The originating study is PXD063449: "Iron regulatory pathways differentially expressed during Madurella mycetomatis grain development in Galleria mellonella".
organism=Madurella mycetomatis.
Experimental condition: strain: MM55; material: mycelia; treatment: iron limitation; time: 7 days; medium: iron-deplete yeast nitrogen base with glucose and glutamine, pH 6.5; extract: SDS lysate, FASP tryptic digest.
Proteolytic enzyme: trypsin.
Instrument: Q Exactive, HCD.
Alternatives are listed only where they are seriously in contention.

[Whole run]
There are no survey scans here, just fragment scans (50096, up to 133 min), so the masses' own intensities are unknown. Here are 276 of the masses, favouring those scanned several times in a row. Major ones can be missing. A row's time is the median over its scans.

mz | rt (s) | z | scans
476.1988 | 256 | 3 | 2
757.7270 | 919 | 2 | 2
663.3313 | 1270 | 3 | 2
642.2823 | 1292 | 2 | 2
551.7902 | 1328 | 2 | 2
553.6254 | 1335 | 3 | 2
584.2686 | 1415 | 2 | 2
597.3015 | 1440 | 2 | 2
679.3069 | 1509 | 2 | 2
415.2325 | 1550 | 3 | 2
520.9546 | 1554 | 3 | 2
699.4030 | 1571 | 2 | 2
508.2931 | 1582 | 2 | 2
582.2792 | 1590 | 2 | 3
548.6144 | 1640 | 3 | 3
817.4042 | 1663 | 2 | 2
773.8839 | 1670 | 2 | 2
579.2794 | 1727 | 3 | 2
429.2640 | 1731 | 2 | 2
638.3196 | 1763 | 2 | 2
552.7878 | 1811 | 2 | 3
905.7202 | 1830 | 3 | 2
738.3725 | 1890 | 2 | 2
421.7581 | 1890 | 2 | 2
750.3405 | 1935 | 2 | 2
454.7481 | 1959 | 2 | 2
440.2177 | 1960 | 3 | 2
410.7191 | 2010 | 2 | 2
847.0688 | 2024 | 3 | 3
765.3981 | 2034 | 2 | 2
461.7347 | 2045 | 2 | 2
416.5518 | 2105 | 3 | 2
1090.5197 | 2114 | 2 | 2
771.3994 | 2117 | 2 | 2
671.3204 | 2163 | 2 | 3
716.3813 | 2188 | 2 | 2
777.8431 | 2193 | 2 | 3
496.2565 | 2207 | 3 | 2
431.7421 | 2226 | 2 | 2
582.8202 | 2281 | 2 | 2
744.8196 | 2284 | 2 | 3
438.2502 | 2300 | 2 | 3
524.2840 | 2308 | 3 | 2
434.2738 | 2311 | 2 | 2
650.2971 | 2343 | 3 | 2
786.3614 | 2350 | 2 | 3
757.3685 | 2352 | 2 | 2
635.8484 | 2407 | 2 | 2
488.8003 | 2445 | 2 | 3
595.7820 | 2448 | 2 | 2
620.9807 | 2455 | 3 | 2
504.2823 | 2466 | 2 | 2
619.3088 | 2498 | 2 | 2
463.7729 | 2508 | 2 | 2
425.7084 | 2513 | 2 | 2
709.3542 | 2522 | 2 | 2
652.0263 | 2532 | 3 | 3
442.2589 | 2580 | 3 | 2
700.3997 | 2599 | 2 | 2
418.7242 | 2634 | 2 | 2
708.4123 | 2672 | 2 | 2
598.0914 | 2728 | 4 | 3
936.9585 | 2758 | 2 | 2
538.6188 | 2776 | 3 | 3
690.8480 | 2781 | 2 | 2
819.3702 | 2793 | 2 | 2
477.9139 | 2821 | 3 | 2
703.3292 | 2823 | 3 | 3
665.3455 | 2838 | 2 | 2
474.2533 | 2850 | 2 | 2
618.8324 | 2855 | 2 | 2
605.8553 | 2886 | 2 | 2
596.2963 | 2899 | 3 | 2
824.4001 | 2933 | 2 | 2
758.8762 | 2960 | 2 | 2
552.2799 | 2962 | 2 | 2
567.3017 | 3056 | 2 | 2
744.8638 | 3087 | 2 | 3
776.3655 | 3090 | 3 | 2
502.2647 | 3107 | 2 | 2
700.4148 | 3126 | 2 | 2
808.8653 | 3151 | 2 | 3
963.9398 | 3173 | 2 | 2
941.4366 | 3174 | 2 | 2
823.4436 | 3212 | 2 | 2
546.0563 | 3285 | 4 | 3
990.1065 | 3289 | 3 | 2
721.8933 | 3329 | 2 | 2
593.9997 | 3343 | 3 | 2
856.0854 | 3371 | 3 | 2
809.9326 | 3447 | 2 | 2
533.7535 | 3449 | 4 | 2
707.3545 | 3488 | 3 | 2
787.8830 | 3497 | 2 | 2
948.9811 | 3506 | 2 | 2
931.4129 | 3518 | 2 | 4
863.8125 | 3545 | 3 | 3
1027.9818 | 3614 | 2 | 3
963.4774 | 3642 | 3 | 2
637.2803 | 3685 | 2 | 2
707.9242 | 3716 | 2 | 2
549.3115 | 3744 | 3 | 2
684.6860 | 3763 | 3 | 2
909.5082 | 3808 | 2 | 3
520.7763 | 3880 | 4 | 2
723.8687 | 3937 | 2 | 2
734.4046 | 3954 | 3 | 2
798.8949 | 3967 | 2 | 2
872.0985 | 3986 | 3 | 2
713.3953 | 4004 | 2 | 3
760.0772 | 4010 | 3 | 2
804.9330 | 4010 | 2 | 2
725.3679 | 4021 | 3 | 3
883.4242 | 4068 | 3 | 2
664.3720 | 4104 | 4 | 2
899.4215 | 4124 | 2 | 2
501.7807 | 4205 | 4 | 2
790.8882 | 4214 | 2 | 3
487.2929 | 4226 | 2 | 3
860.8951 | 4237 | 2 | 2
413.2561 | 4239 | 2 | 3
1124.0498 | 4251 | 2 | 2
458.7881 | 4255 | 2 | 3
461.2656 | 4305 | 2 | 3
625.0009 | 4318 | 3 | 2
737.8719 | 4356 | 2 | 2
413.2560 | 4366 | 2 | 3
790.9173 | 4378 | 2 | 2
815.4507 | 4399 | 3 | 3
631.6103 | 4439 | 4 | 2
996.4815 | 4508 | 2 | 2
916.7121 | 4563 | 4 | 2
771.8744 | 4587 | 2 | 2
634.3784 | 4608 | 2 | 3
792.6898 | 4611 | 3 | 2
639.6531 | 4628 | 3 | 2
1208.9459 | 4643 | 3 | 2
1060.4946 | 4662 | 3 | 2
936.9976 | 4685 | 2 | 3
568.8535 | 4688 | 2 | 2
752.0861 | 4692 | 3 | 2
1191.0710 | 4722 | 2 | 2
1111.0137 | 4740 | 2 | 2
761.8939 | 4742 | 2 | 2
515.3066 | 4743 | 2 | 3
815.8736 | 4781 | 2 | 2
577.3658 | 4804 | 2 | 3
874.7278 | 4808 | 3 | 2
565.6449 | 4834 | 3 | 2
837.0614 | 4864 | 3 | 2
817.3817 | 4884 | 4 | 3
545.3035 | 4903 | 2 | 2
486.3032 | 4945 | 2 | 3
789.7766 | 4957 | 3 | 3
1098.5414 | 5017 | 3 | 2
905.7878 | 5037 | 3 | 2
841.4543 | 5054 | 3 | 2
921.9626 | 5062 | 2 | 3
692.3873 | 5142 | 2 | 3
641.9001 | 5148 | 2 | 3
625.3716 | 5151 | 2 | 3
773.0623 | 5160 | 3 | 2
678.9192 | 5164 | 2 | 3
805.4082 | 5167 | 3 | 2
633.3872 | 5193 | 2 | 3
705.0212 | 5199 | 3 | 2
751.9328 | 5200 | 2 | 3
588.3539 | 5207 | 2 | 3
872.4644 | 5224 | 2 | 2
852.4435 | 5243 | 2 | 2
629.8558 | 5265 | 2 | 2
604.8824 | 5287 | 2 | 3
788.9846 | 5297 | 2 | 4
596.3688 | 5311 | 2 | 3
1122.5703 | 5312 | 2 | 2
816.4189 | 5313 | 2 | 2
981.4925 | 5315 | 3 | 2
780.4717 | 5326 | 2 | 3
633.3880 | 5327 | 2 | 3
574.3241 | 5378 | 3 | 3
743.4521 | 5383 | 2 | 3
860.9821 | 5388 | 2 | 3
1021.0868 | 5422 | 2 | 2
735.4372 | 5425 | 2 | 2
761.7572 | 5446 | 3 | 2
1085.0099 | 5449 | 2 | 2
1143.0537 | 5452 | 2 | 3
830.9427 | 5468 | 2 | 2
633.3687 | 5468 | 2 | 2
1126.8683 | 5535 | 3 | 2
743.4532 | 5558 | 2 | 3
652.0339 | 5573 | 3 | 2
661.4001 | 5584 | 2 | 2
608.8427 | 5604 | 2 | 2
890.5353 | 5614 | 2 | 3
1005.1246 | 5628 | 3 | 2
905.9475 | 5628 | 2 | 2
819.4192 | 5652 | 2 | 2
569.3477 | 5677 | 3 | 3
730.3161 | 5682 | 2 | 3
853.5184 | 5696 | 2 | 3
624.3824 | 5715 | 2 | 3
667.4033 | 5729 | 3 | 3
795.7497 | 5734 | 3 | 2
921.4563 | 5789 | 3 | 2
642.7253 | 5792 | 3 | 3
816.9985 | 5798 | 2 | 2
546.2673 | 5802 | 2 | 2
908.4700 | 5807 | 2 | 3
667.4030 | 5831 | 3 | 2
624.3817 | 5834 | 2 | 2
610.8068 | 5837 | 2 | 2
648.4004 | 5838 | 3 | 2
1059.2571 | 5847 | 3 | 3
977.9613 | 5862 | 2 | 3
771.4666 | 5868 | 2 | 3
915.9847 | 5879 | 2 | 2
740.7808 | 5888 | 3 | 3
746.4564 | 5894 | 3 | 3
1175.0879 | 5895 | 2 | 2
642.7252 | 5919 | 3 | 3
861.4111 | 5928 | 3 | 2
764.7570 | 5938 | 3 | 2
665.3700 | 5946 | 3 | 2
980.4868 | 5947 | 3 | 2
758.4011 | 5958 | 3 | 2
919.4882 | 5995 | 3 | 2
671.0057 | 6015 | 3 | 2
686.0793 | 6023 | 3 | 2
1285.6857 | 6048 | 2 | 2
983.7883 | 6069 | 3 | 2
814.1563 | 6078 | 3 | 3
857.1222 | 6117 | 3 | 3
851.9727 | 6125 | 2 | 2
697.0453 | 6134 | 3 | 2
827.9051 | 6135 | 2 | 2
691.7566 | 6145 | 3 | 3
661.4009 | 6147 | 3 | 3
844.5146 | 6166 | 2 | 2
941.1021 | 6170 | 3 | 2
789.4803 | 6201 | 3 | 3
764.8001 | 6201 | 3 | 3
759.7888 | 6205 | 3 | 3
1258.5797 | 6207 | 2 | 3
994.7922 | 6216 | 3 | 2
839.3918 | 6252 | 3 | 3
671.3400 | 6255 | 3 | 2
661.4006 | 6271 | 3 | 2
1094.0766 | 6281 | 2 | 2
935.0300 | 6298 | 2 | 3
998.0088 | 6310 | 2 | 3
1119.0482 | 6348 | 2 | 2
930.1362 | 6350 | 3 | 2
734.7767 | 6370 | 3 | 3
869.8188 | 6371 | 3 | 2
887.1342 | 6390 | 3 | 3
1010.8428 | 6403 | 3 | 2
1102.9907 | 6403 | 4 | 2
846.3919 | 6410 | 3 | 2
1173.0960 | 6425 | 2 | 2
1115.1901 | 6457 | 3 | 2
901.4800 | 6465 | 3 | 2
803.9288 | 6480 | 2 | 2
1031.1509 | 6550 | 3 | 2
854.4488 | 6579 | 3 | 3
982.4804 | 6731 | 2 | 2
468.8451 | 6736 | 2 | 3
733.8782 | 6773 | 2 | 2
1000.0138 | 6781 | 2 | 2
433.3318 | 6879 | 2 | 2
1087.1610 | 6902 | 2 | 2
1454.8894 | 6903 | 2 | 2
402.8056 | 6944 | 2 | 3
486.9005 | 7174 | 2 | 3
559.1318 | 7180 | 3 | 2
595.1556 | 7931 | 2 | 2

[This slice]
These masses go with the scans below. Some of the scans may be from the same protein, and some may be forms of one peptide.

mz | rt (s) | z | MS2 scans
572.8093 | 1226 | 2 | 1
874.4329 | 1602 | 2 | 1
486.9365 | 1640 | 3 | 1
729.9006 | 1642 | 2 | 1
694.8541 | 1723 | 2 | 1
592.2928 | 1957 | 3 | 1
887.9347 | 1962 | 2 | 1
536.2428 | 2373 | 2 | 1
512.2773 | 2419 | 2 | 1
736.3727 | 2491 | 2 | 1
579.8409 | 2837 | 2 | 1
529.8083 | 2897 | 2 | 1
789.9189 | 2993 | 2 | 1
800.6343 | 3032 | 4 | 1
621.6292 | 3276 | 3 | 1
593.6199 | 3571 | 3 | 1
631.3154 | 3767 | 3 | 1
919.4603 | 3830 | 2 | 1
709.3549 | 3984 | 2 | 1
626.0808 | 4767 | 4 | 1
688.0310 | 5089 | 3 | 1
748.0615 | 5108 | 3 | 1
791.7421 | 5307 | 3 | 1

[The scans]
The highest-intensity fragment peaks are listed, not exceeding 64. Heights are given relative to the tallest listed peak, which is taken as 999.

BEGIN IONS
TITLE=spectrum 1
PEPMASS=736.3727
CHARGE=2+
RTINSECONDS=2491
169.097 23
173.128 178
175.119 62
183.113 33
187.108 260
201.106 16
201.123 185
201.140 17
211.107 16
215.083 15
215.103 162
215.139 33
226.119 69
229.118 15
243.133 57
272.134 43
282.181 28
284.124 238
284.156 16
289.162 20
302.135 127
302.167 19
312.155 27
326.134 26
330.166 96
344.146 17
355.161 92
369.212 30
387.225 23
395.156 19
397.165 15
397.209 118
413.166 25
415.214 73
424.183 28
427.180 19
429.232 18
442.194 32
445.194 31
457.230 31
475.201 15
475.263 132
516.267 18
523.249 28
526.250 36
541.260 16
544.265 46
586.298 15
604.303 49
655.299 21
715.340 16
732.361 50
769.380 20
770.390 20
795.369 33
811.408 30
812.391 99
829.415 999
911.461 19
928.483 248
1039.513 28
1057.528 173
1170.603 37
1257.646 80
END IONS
Assignment: DVSLEVPQESVNR
Assignment confidence: almost certain
Source protein: Eukaryotic translation initiation factor 3 subunit C (NIP1, A0A175VTS1)
Explained peaks: [(175.119, "y1"), (289.162, "y2"), (475.263, "y4"), (604.303, "y5"), (732.361, "y6"), (829.415, "y7"), (928.483, "y8"), (1057.528, "y9"), (1170.603, "y10"), (1257.646, "y11"), (215.103, "b2"), (302.135, "b3"), (415.214, "b4"), (544.265, "b5"), (272.134, "y2-NH3"), (586.298, "y5-H2O"), (715.340, "y6-NH3"), (811.408, "y7-H2O"), (812.391, "y7-NH3"), (911.461, "y8-NH3"), (1039.513, "y9-H2O"), (284.124, "b3-H2O"), (397.209, "b4-H2O"), (526.250, "b5-H2O"), (187.108, "a2"), (387.225, "a4"), (516.267, "a5"), (173.128, "int. SL-CO"), (183.113, "int. SL-H2O"), (201.123, "int. SL"), (211.107, "int. EV-H2O"), (215.139, "int. LE-CO"), (226.119, "int. PQ"), (229.118, "int. EV"), (243.133, "int. LE"), (312.155, "int. SLE-H2O"), (330.166, "int. SLE"), (355.161, "int. PQE"), (429.232, "int. VSLE"), (442.194, "int. PQES"), (541.260, "int. PQESV")]

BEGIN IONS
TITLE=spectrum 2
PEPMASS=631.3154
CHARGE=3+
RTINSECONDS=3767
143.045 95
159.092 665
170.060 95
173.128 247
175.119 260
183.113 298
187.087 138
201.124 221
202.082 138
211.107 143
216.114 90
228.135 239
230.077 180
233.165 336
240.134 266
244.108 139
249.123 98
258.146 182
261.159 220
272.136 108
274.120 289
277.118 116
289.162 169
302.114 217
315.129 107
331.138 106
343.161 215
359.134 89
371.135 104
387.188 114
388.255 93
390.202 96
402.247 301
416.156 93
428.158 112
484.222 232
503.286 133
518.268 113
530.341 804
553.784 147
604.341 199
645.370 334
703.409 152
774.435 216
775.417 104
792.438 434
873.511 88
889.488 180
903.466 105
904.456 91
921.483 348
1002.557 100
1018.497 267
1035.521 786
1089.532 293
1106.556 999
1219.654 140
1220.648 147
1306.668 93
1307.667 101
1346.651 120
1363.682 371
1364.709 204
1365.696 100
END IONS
Assignment: INDWGSIANEFDKLNR
Assignment confidence: almost certain
Source protein: Eukaryotic translation initiation factor 3 subunit C (NIP1, A0A175VTS1)
Explained peaks: [(175.119, "y1"), (289.162, "y2"), (402.247, "y3"), (530.341, "y4"), (645.370, "y5"), (792.438, "y6"), (921.483, "y7"), (1035.521, "y8"), (518.268, "y8++"), (1106.556, "y9"), (553.784, "y9++"), (1219.654, "y10"), (1306.668, "y11"), (1363.682, "y12"), (228.135, "b2"), (343.161, "b3"), (272.136, "y2-NH3"), (774.435, "y6-H2O"), (775.417, "y6-NH3"), (903.466, "y7-H2O"), (904.456, "y7-NH3"), (1018.497, "y8-NH3"), (1089.532, "y9-NH3"), (211.107, "b2-NH3"), (173.128, "int. SI-CO"), (183.113, "int. SI-H2O"), (201.124, "int. SI"), (202.082, "int. ND-CO"), (216.114, "int. WG-CO"), (230.077, "int. ND"), (240.134, "int. GSI-H2O"), (244.108, "int. WG"), (249.123, "int. EF-CO"), (258.146, "int. GSI"), (274.120, "int. DW-CO"), (277.118, "int. EF"), (302.114, "int. DW"), (315.129, "int. ANE"), (331.138, "int. WGS"), (359.134, "int. DWG"), (416.156, "int. NDW"), (159.092, "imm(W)"), (1220.648, "y10 M+1"), (1307.667, "y11 M+1")]

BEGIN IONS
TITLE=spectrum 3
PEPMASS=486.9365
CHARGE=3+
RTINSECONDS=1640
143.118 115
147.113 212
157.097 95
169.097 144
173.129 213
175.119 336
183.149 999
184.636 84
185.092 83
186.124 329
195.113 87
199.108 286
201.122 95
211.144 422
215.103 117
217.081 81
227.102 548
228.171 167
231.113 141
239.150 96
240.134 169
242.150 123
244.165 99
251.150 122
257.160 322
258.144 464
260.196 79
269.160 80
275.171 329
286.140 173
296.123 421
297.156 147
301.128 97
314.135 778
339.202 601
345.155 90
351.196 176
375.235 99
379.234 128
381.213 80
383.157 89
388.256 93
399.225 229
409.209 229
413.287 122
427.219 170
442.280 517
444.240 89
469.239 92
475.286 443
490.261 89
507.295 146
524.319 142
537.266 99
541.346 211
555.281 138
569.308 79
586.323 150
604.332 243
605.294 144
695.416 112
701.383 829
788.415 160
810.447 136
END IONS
Assignment: GKPIQFSPESIQK
Assignment confidence: almost certain
Source protein: Eukaryotic translation initiation factor 3 subunit C (NIP1, A0A175VTS1)
Explained peaks: [(147.113, "y1"), (275.171, "y2"), (388.256, "y3"), (475.286, "y4"), (604.332, "y5"), (701.383, "y6"), (351.196, "y6++"), (788.415, "y7"), (186.124, "b2"), (524.319, "b5"), (257.160, "y2-H2O"), (258.144, "y2-NH3"), (586.323, "y5-H2O"), (169.097, "b2-NH3"), (379.234, "b4-NH3"), (507.295, "b5-NH3"), (296.123, "int. SPE-H2O"), (314.135, "int. SPE"), (339.202, "int. PIQ"), (427.219, "int. PESI"), (555.281, "int. PESIQ")]

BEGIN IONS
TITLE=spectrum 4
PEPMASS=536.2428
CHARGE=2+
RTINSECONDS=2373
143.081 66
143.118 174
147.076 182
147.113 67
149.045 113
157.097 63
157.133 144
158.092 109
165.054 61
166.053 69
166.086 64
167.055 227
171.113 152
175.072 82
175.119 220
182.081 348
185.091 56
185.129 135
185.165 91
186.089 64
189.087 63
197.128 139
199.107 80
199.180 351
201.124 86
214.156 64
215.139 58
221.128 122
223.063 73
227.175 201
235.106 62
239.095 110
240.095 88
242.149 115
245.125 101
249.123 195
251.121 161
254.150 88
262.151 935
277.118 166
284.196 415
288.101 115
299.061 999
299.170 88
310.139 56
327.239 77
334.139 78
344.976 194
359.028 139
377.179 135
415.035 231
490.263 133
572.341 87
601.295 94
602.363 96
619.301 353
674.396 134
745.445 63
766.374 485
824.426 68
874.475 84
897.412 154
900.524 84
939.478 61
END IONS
Assignment: SSMFELDSR
Assignment confidence: almost certain
Source protein: Eukaryotic translation initiation factor 3 subunit C (NIP1, A0A175VTS1)
Explained peaks: [(175.119, "y1"), (262.151, "y2"), (377.179, "y3"), (490.263, "y4"), (619.301, "y5"), (766.374, "y6"), (897.412, "y7"), (175.072, "b2"), (158.092, "y1-NH3"), (245.125, "y2-NH3"), (601.295, "y5-H2O"), (288.101, "b3-H2O"), (147.076, "a2")]

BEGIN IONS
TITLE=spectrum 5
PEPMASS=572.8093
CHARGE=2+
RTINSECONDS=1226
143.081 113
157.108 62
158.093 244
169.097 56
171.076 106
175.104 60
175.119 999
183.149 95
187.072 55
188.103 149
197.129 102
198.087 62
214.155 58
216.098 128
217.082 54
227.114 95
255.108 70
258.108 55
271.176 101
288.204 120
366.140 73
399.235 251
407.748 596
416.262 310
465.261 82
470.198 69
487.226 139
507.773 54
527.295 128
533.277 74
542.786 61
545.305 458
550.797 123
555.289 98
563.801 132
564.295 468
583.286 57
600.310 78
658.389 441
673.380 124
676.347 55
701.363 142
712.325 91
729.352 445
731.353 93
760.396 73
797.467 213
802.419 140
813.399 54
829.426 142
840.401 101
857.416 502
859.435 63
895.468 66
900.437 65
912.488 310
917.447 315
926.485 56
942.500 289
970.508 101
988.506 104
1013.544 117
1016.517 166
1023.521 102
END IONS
Assignment: NTDRLEQIR
Assignment confidence: almost certain
Source protein: Eukaryotic translation initiation factor 3 subunit C (NIP1, A0A175VTS1)
Explained peaks: [(175.119, "y1"), (288.204, "y2"), (416.262, "y3"), (545.305, "y4"), (658.389, "y5"), (407.748, "y6++"), (465.261, "y7++"), (216.098, "b2"), (487.226, "b4"), (600.310, "b5"), (729.352, "b6"), (857.416, "b7"), (157.108, "y1-H2O"), (158.093, "y1-NH3"), (271.176, "y2-NH3"), (399.235, "y3-NH3"), (527.295, "y4-H2O"), (797.467, "y6-NH3"), (912.488, "y7-NH3"), (1013.544, "y8-NH3"), (198.087, "b2-H2O"), (470.198, "b4-NH3"), (583.286, "b5-NH3"), (712.325, "b6-NH3"), (188.103, "a2"), (701.363, "a6"), (563.801, "parent-H2O++"), (564.295, "parent-NH3++"), (217.082, "int. TD"), (258.108, "int. EQ")]

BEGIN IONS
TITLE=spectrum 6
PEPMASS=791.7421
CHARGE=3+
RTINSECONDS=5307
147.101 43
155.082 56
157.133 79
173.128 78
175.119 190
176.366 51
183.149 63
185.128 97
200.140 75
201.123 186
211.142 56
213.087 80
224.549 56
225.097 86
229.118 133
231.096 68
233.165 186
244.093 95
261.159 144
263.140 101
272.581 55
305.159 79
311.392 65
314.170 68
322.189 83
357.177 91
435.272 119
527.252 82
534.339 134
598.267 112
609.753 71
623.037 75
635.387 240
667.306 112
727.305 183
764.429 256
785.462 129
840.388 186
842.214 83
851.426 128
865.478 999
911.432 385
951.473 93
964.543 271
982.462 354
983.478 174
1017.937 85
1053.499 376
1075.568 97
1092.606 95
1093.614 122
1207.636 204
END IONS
Assignment: MISHEELAAALDQVTETVIFR
Assignment confidence: almost certain
Source protein: Eukaryotic translation initiation factor 3 subunit C (NIP1, A0A175VTS1)
Explained peaks: [(175.119, "y1"), (322.189, "y2"), (435.272, "y3"), (534.339, "y4"), (635.387, "y5"), (764.429, "y6"), (865.478, "y7"), (964.543, "y8"), (1092.606, "y9"), (1207.636, "y10"), (598.267, "b5"), (727.305, "b6"), (840.388, "b7"), (911.432, "b8"), (982.462, "b9"), (1053.499, "b10"), (527.252, "b10++"), (305.159, "y2-NH3"), (1075.568, "y9-NH3"), (157.133, "int. LA-CO"), (173.128, "int. IS-CO"), (185.128, "int. LA"), (201.123, "int. IS"), (213.087, "int. TE-H2O"), (225.097, "int. SH"), (229.118, "int. LD"), (231.096, "int. TE"), (233.165, "int. IF-CO"), (244.093, "int. DQ"), (261.159, "int. IF"), (314.170, "int. ELA"), (357.177, "int. LDQ"), (1093.614, "y9 M+1")]

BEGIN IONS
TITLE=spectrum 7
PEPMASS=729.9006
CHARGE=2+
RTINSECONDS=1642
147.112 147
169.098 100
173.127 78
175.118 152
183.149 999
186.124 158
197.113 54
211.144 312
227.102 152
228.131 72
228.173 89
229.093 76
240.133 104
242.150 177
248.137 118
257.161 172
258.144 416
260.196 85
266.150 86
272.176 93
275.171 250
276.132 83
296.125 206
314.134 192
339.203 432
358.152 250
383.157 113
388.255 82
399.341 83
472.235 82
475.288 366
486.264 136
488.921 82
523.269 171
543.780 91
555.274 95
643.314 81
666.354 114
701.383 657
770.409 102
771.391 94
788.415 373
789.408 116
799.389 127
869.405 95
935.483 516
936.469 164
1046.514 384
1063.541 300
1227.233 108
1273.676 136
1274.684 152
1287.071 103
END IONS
The same neutral mass as scan 3, at another charge and at about the same time. Shared peaks include scan 3's b2, y1, y2, y3, y4, y6 and y7.
Assignment: GKPIQFSPESIQK
Assignment confidence: almost certain
Source protein: Eukaryotic translation initiation factor 3 subunit C (NIP1, A0A175VTS1)
Explained peaks: [(147.112, "y1"), (275.171, "y2"), (388.255, "y3"), (475.288, "y4"), (701.383, "y6"), (788.415, "y7"), (935.483, "y8"), (1063.541, "y9"), (1273.676, "y11"), (186.124, "b2"), (257.161, "y2-H2O"), (258.144, "y2-NH3"), (770.409, "y7-H2O"), (771.391, "y7-NH3"), (1046.514, "y9-NH3"), (523.269, "y9-H2O++"), (169.098, "b2-NH3"), (266.150, "b3-NH3"), (183.149, "int. PI-CO"), (211.144, "int. PI"), (227.102, "int. PE"), (242.150, "int. IQ"), (248.137, "int. QF-CO"), (276.132, "int. QF"), (296.125, "int. SPE-H2O"), (314.134, "int. SPE"), (339.203, "int. PIQ"), (555.274, "int. PESIQ"), (1274.684, "y11 M+1")]

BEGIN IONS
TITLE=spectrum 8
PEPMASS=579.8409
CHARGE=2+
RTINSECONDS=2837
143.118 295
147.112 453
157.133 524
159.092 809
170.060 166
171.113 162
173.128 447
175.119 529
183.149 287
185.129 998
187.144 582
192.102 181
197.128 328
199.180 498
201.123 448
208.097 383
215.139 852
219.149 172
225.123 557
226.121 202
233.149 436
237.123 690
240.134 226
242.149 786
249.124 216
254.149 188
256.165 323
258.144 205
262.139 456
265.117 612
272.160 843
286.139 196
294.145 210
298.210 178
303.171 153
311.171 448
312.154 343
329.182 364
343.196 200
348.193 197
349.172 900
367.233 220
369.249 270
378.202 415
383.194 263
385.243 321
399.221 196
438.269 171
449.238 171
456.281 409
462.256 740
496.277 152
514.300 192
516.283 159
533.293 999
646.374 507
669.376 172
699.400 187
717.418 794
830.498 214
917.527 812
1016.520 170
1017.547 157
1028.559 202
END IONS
Assignment: LQSLALALSDK
Assignment confidence: almost certain
Source protein: Eukaryotic translation initiation factor 3 subunit C (NIP1, A0A175VTS1)
Explained peaks: [(147.112, "y1"), (262.139, "y2"), (349.172, "y3"), (462.256, "y4"), (533.293, "y5"), (646.374, "y6"), (717.418, "y7"), (830.498, "y8"), (917.527, "y9"), (242.149, "b2"), (329.182, "b3"), (258.144, "y5-H2O++"), (699.400, "y7-H2O"), (1028.559, "y10-NH3"), (225.123, "b2-NH3"), (311.171, "b3-H2O"), (312.154, "b3-NH3"), (496.277, "b5-NH3"), (254.149, "int. SLA-H2O"), (256.165, "int. ALA"), (272.160, "int. SLA"), (298.210, "int. LAL"), (369.249, "int. LALA"), (385.243, "int. SLAL")]

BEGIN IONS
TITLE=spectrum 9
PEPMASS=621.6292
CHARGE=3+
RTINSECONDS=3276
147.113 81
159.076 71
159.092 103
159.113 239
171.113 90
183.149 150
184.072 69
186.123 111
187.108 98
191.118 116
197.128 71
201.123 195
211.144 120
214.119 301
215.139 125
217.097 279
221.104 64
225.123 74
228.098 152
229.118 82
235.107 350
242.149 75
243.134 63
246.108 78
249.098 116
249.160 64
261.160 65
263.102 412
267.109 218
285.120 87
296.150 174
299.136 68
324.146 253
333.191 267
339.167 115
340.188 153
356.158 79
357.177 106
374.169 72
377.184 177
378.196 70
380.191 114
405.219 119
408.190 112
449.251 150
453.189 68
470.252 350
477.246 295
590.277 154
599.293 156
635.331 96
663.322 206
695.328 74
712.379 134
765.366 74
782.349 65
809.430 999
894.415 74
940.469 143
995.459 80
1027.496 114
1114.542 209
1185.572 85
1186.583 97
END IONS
Assignment: FDLGSGTASSMPLEHWK
Assignment confidence: almost certain
Source protein: Eukaryotic translation initiation factor 3 subunit C (NIP1, A0A175VTS1)
Explained peaks: [(147.113, "y1"), (333.191, "y2"), (470.252, "y3"), (599.293, "y4"), (712.379, "y5"), (809.430, "y6"), (405.219, "y6++"), (940.469, "y7"), (1027.496, "y8"), (1114.542, "y9"), (1185.572, "y10"), (263.102, "b2"), (663.322, "y12-H2O++"), (235.107, "a2"), (228.098, "int. SGT-H2O"), (246.108, "int. SGT"), (340.188, "int. PLE"), (380.191, "int. LEH"), (453.189, "int. EHW"), (477.246, "int. PLEH"), (159.092, "imm(W)"), (1186.583, "y10 M+1")]

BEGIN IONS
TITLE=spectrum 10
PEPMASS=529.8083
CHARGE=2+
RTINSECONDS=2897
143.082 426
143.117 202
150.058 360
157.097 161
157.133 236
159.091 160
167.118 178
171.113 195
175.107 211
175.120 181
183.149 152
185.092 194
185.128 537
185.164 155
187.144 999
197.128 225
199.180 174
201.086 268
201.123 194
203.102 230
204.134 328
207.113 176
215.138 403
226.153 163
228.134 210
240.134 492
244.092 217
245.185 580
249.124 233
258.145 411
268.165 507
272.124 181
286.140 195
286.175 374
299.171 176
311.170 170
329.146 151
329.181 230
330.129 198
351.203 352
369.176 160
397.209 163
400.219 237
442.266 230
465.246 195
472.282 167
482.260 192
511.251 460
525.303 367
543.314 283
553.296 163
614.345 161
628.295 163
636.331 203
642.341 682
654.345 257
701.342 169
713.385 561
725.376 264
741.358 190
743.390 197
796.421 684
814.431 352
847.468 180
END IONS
Assignment: AAEKELATLL
Assignment confidence: almost certain
Source protein: Eukaryotic translation initiation factor 3 subunit C (NIP1, A0A175VTS1)
Explained peaks: [(245.185, "y2"), (143.082, "b2"), (272.124, "b3"), (400.219, "b4"), (642.341, "b6"), (713.385, "b7"), (814.431, "b8"), (511.251, "b5-H2O"), (796.421, "b8-H2O"), (268.165, "int. LAT-H2O"), (286.175, "int. LAT"), (311.170, "int. AEK-H2O"), (329.181, "int. AEK"), (442.266, "int. KELA")]

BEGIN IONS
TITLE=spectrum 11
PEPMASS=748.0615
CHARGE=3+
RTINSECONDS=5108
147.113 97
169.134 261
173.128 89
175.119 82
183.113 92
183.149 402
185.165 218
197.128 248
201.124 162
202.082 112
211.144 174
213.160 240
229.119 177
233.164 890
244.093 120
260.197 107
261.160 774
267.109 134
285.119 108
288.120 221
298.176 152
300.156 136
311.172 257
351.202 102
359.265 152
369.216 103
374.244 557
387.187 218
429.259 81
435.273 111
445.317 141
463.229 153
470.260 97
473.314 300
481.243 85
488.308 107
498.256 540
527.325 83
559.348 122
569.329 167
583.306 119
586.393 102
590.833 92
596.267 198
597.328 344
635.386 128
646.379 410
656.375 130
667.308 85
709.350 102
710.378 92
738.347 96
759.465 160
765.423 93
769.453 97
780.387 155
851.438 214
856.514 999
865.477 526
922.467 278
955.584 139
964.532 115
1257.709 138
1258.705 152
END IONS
Against scan 6, this peptide measures about 131.04 Da lighter. Shared peaks include scan 6's y1, y3, y5 and y7. Shifted by that mass: scan 6's b6 to 596.267 (b5 here), b7 to 709.350 (b6 here), b8 to 780.387 (b7 here), b10 to 922.467 (b9 here).
Assignment: ISHEELAAALDQVTETVIFR
Assignment confidence: almost certain
Source protein: Eukaryotic translation initiation factor 3 subunit C (NIP1, A0A175VTS1)
Explained peaks: [(175.119, "y1"), (435.273, "y3"), (635.386, "y5"), (865.477, "y7"), (201.124, "b2"), (596.267, "b5"), (709.350, "b6"), (780.387, "b7"), (922.467, "b9"), (183.113, "b2-H2O"), (173.128, "a2")]

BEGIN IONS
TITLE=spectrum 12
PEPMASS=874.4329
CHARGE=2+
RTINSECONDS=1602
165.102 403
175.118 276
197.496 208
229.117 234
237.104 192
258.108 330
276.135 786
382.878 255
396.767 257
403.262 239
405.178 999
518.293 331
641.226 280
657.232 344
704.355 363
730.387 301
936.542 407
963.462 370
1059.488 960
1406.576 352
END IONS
Assignment: FQEVLAPEEADDQKK as its M+1 isotope
Assignment confidence: highly likely
Source protein: Eukaryotic translation initiation factor 3 subunit C (NIP1, A0A175VTS1)
Explained peaks: [(403.262, "y3"), (518.293, "y4"), (704.355, "y6"), (1059.488, "y9"), (276.135, "b2"), (405.178, "b3"), (229.117, "int. EV"), (258.108, "int. QE"), (657.232, "int. PEEADD")]

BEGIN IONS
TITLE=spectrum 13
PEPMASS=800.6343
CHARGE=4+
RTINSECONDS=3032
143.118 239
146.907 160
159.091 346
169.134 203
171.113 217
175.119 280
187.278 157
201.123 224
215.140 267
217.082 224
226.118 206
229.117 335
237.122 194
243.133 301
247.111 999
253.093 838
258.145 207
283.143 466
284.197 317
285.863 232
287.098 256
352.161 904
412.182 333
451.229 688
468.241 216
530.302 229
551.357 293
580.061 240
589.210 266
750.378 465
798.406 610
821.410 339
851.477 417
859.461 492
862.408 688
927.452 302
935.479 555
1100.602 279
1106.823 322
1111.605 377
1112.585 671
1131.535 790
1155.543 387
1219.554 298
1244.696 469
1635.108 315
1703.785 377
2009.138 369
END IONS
Assignment: DHVVIEGAEEWDDDDKTPVLGPDDKYIK as its M+1 isotope
Assignment confidence: highly likely
Source protein: Eukaryotic translation initiation factor 3 subunit C (NIP1, A0A175VTS1)
Explained peaks: [(551.357, "y4"), (935.479, "y8"), (468.241, "y8++"), (1244.696, "y11"), (253.093, "b2"), (352.161, "b3"), (451.229, "b4"), (226.118, "b4++"), (750.378, "b7"), (821.410, "b8"), (159.091, "imm(W)")]

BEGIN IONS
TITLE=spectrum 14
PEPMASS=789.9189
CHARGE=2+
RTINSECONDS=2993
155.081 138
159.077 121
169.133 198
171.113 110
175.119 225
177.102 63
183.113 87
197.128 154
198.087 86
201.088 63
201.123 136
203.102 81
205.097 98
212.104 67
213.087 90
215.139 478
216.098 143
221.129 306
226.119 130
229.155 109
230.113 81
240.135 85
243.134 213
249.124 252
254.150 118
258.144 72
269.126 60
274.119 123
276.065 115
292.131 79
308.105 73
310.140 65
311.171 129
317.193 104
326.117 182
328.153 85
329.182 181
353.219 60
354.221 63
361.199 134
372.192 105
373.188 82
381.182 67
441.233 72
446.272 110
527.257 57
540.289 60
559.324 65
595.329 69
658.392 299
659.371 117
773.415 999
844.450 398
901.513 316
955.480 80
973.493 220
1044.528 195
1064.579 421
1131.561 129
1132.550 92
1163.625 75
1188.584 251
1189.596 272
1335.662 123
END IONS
Assignment: no peptide assigned

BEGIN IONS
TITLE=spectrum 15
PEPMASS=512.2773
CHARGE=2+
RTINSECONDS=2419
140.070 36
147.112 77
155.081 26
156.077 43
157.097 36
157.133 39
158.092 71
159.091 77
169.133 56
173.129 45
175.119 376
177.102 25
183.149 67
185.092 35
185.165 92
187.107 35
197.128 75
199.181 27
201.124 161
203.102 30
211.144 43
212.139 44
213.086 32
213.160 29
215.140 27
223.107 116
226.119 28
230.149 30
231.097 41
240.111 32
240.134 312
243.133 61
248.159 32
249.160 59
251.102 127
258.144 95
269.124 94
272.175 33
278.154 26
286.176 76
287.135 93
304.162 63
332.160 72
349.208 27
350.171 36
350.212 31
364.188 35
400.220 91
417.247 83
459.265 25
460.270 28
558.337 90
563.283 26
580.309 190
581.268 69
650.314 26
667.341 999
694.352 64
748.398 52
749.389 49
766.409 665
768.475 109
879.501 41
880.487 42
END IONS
Assignment: GSIVSYIER
Assignment confidence: almost certain
Source protein: Eukaryotic translation initiation factor 3 subunit C (NIP1, A0A175VTS1)
Explained peaks: [(175.119, "y1"), (304.162, "y2"), (417.247, "y3"), (580.309, "y4"), (667.341, "y5"), (766.409, "y6"), (879.501, "y7"), (258.144, "b3"), (158.092, "y1-NH3"), (287.135, "y2-NH3"), (400.220, "y3-NH3"), (563.283, "y4-NH3"), (650.314, "y5-NH3"), (748.398, "y6-H2O"), (749.389, "y6-NH3"), (240.134, "b3-H2O"), (230.149, "a3"), (173.129, "int. SI-CO"), (185.165, "int. IV-CO"), (187.107, "int. VS"), (201.124, "int. SI"), (213.160, "int. IV"), (215.140, "int. IE-CO"), (223.107, "int. SY-CO"), (243.133, "int. IE"), (251.102, "int. SY"), (332.160, "int. VSY-H2O"), (350.171, "int. VSY"), (364.188, "int. SYI")]

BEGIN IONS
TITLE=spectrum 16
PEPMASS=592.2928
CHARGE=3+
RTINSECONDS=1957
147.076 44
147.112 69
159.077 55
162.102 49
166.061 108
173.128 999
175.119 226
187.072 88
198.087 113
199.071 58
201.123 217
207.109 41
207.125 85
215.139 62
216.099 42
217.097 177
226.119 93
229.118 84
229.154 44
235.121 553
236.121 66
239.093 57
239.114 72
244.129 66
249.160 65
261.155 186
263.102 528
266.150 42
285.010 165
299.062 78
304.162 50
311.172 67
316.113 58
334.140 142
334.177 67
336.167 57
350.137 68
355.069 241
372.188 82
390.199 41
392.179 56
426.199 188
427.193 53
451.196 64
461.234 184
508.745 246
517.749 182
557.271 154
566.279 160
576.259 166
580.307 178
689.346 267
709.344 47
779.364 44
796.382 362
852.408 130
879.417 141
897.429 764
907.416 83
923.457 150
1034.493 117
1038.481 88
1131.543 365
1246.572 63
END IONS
Assignment: SLQSIDPHTSEYIER
Assignment confidence: almost certain
Source protein: Eukaryotic translation initiation factor 3 subunit C (NIP1, A0A175VTS1)
Explained peaks: [(175.119, "y1"), (304.162, "y2"), (580.307, "y4"), (709.344, "y5"), (796.382, "y6"), (897.429, "y7"), (1034.493, "y8"), (517.749, "y8++"), (1131.543, "y9"), (566.279, "y9++"), (1246.572, "y10"), (201.123, "b2"), (779.364, "y6-NH3"), (879.417, "y7-H2O"), (508.745, "y8-H2O++"), (557.271, "y9-H2O++"), (311.172, "b3-H2O"), (173.128, "a2"), (198.087, "int. QS-H2O"), (207.125, "int. PH-CO"), (216.099, "int. QS"), (229.118, "int. ID"), (235.121, "int. PH"), (239.114, "int. HT"), (336.167, "int. PHT"), (451.196, "int. DPHT")]
Likely interfering peptide: FDAYLDAENK (2+), giving y1 147.112, y2 261.155, b2 263.102, b3 334.140, y3 390.199, y4 461.234, y5 576.259, y6 689.346, y7 852.408, y9 1038.481

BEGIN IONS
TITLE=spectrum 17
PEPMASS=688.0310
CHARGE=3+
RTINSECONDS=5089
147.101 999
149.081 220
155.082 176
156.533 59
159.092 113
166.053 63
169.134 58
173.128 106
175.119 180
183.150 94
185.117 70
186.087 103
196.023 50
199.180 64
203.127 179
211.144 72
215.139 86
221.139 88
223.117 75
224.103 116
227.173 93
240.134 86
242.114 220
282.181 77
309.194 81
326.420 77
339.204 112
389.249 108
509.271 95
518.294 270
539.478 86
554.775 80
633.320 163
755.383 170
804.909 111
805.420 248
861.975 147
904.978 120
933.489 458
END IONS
Assignment: VPGSIVSYIERLDDELTR
Assignment confidence: almost certain
Source protein: Eukaryotic translation initiation factor 3 subunit C (NIP1, A0A175VTS1)
Explained peaks: [(175.119, "y1"), (389.249, "y3"), (518.294, "y4"), (633.320, "y5"), (509.271, "y8++"), (755.383, "y12++"), (804.909, "y13++"), (904.978, "y15++"), (933.489, "y16++"), (169.134, "a2"), (224.103, "int. PGS-H2O"), (242.114, "int. PGS")]

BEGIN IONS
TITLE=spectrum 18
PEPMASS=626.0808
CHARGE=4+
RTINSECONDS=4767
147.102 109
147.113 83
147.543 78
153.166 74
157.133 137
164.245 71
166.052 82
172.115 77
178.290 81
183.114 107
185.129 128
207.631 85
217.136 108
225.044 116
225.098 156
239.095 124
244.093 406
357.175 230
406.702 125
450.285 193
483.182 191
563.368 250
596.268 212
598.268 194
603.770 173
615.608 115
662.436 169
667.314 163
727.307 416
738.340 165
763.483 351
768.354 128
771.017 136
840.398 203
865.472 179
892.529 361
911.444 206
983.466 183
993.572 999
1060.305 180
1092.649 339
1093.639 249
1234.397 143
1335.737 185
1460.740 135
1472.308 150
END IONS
Against scan 6, the neutral mass is about 128.09 Da heavier. The peaks in common include scan 6's b5, b6, b7 and b8. Shifted by that mass: that scan's y2 to 450.285 (y3 here), y3 to 563.368 (y4 here), y4 to 662.436 (y5 here), y5 to 763.483 (y6 here), y6 to 892.529 (y7 here).
Assignment: MISHEELAAALDQVTETVIFRK
Assignment confidence: almost certain
Source protein: Eukaryotic translation initiation factor 3 subunit C (NIP1, A0A175VTS1)
Explained peaks: [(147.113, "y1"), (450.285, "y3"), (563.368, "y4"), (662.436, "y5"), (763.483, "y6"), (892.529, "y7"), (993.572, "y8"), (1092.649, "y9"), (1335.737, "y11"), (598.268, "b5"), (727.307, "b6"), (840.398, "b7"), (911.444, "b8"), (217.136, "a2"), (157.133, "int. LA-CO"), (185.129, "int. LA"), (225.098, "int. SH"), (244.093, "int. DQ"), (483.182, "int. SHEE")]

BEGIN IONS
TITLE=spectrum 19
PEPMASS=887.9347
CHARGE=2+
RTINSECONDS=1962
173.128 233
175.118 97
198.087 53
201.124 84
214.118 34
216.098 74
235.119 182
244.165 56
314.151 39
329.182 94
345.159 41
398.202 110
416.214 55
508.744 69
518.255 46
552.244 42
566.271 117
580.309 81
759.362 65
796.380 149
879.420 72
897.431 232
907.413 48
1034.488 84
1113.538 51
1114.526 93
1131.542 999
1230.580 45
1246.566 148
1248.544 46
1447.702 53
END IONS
The same neutral mass as scan 16, at another charge and at about the same time. The peaks in common include that scan's y1, y4, y6, y7, y8, y9, y9++ and y10.
Assignment: SLQSIDPHTSEYIER
Assignment confidence: almost certain
Source protein: Eukaryotic translation initiation factor 3 subunit C (NIP1, A0A175VTS1)
Explained peaks: [(175.118, "y1"), (580.309, "y4"), (796.380, "y6"), (897.431, "y7"), (1034.488, "y8"), (1131.542, "y9"), (566.271, "y9++"), (1246.566, "y10"), (201.124, "b2"), (329.182, "b3"), (416.214, "b4"), (508.744, "y8-H2O++"), (1113.538, "y9-H2O"), (1114.526, "y9-NH3"), (398.202, "b4-H2O"), (173.128, "a2"), (879.420, "parent-NH3++"), (198.087, "int. QS-H2O"), (216.098, "int. QS"), (235.119, "int. PH"), (552.244, "int. PHTSE")]

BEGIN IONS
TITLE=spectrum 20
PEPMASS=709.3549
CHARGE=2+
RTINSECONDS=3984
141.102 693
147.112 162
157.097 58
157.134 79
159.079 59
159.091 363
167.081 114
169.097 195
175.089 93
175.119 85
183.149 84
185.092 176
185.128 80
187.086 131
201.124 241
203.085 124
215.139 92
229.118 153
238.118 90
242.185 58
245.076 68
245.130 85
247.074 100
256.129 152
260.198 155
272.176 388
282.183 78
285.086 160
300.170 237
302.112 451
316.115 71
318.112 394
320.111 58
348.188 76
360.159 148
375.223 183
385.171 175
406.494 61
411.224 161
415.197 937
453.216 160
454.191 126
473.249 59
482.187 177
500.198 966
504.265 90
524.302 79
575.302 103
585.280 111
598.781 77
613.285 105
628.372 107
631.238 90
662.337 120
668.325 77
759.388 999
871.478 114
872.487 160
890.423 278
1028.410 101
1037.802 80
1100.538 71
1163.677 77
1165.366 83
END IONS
Assignment: IWDLMPSAEDIK
Assignment confidence: almost certain
Source protein: Eukaryotic translation initiation factor 3 subunit C (NIP1, A0A175VTS1)
Explained peaks: [(147.112, "y1"), (260.198, "y2"), (375.223, "y3"), (504.265, "y4"), (575.302, "y5"), (662.337, "y6"), (759.388, "y7"), (890.423, "y8"), (300.170, "b2"), (415.197, "b3"), (242.185, "y2-H2O"), (272.176, "a2"), (238.118, "int. PSA-H2O"), (256.129, "int. PSA"), (316.115, "int. AED"), (360.159, "int. DLM"), (385.171, "int. PSAE"), (500.198, "int. PSAED"), (613.285, "int. PSAEDI"), (159.091, "imm(W)")]

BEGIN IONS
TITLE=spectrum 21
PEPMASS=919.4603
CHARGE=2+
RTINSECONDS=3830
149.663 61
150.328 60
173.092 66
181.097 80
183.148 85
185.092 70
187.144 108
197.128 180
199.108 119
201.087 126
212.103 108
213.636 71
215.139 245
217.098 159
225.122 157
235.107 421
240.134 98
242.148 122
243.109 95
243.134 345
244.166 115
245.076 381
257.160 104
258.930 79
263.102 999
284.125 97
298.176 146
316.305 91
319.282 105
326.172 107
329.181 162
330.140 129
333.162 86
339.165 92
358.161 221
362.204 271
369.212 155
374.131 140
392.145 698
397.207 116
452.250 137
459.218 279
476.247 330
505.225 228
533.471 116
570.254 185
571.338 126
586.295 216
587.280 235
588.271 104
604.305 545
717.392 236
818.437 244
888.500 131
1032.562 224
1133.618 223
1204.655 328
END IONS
Assignment: FDELEATITTIQNSQK
Assignment confidence: almost certain
Source protein: Eukaryotic translation initiation factor 3 subunit C (NIP1, A0A175VTS1)
Explained peaks: [(362.204, "y3"), (476.247, "y4"), (604.305, "y5"), (717.392, "y6"), (818.437, "y7"), (1032.562, "y9"), (1133.618, "y10"), (1204.655, "y11"), (263.102, "b2"), (392.145, "b3"), (505.225, "b4"), (257.160, "y2-H2O"), (459.218, "y4-NH3"), (586.295, "y5-H2O"), (587.280, "y5-NH3"), (374.131, "b3-H2O"), (235.107, "a2"), (173.092, "int. AT"), (187.144, "int. TI-CO"), (197.128, "int. TI-H2O"), (201.087, "int. EA"), (215.139, "int. TI"), (225.122, "int. EL-H2O"), (242.148, "int. IQ"), (243.109, "int. QN"), (243.134, "int. EL"), (245.076, "int. DE"), (330.140, "int. QNS"), (358.161, "int. DEL")]

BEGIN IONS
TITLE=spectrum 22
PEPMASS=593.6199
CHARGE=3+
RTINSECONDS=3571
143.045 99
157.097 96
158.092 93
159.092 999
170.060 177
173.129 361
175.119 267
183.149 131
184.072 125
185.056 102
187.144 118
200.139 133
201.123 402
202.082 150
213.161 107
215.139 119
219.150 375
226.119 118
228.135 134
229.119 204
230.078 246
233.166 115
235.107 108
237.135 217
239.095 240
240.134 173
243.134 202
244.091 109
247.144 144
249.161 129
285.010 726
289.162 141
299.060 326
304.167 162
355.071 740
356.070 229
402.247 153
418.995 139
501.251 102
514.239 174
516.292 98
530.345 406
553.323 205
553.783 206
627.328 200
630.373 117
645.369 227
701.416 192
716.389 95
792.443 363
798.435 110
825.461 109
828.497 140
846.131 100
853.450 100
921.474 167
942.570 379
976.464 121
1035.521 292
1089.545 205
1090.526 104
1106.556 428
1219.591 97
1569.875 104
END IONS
Relative to scan 2, the neutral mass is about 113.09 Da lighter. The peaks in common include that scan's y3, y4, y5, y6, y7, y8, y9 and y9++. Shifted by that mass: scan 2's b3 to 230.078 (b2 here).
Assignment: NDWGSIANEFDKLNR
Assignment confidence: almost certain
Source protein: Eukaryotic translation initiation factor 3 subunit C (NIP1, A0A175VTS1)
Explained peaks: [(175.119, "y1"), (289.162, "y2"), (402.247, "y3"), (530.345, "y4"), (645.369, "y5"), (792.443, "y6"), (921.474, "y7"), (1035.521, "y8"), (1106.556, "y9"), (553.783, "y9++"), (230.078, "b2"), (158.092, "y1-NH3"), (1089.545, "y9-NH3"), (202.082, "a2"), (159.092, "imm(W)")]

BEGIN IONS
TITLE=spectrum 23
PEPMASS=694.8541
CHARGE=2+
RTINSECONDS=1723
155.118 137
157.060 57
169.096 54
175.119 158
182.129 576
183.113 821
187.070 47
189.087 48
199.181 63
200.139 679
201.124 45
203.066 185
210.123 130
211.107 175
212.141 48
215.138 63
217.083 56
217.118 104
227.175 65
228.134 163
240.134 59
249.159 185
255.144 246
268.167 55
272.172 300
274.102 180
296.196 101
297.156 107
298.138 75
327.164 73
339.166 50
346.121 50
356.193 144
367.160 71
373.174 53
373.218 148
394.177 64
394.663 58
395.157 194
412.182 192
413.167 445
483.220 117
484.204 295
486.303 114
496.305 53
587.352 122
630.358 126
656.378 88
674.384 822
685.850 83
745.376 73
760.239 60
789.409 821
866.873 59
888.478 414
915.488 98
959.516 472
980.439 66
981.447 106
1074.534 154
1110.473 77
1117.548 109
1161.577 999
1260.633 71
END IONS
Assignment: QVSDAVDSTITPR
Assignment confidence: almost certain
Source protein: Eukaryotic translation initiation factor 3 subunit C (NIP1, A0A175VTS1)
Explained peaks: [(175.119, "y1"), (272.172, "y2"), (373.218, "y3"), (486.303, "y4"), (587.352, "y5"), (674.384, "y6"), (789.409, "y7"), (888.478, "y8"), (959.516, "y9"), (1074.534, "y10"), (1161.577, "y11"), (1260.633, "y12"), (228.134, "b2"), (1117.548, "b11"), (255.144, "y2-NH3"), (356.193, "y3-NH3"), (656.378, "y6-H2O"), (210.123, "b2-H2O"), (211.107, "b2-NH3"), (297.156, "b3-H2O"), (298.138, "b3-NH3"), (412.182, "b4-H2O"), (413.167, "b4-NH3"), (483.220, "b5-H2O"), (484.204, "b5-NH3"), (200.139, "a2"), (685.850, "parent-H2O++"), (187.070, "int. DA"), (189.087, "int. ST"), (203.066, "int. SD"), (215.138, "int. TI"), (274.102, "int. SDA"), (373.174, "int. VSDA")]

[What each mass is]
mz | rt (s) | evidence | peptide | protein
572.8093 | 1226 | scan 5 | NTDRLEQIR | NIP1
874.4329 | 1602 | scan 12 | FQEVLAPEEADDQKK as its M+1 isotope | NIP1
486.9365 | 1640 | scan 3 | GKPIQFSPESIQK | NIP1
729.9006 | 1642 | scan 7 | GKPIQFSPESIQK | NIP1
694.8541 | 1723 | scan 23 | QVSDAVDSTITPR | NIP1
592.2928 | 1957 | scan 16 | SLQSIDPHTSEYIER | NIP1
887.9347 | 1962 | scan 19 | SLQSIDPHTSEYIER | NIP1
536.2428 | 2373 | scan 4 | SSMFELDSR | NIP1
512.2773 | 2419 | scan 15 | GSIVSYIER | NIP1
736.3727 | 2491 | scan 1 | DVSLEVPQESVNR | NIP1
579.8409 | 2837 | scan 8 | LQSLALALSDK | NIP1
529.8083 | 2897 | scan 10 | AAEKELATLL | NIP1
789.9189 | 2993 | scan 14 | not assigned | -
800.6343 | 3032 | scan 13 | DHVVIEGAEEWDDDDKTPVLGPDDKYIK as its M+1 isotope | NIP1
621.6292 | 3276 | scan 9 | FDLGSGTASSMPLEHWK | NIP1
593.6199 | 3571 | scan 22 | NDWGSIANEFDKLNR | NIP1
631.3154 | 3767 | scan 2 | INDWGSIANEFDKLNR | NIP1
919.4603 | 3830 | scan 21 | FDELEATITTIQNSQK | NIP1
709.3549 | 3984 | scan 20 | IWDLMPSAEDIK | NIP1
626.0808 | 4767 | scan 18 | MISHEELAAALDQVTETVIFRK | NIP1
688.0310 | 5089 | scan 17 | VPGSIVSYIERLDDELTR | NIP1
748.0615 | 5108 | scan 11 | ISHEELAAALDQVTETVIFR | NIP1
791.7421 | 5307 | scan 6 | MISHEELAAALDQVTETVIFR | NIP1

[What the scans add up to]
- Scans 1, 2, 3, 4, 5, 6, 7, 8, 9, 10, 11, 12, 13, 15, 16, 17, 18, 19, 20, 21, 22 and 23: 20 peptides of Eukaryotic translation initiation factor 3 subunit C (NIP1, A0A175VTS1). These scans cover residues 93-124, 219-233, 242-254, 267-275, 302-328, 336-396, 420-432, 459-471, 695-706, 738-746, 755-776 and 783-793 of its 865 residues.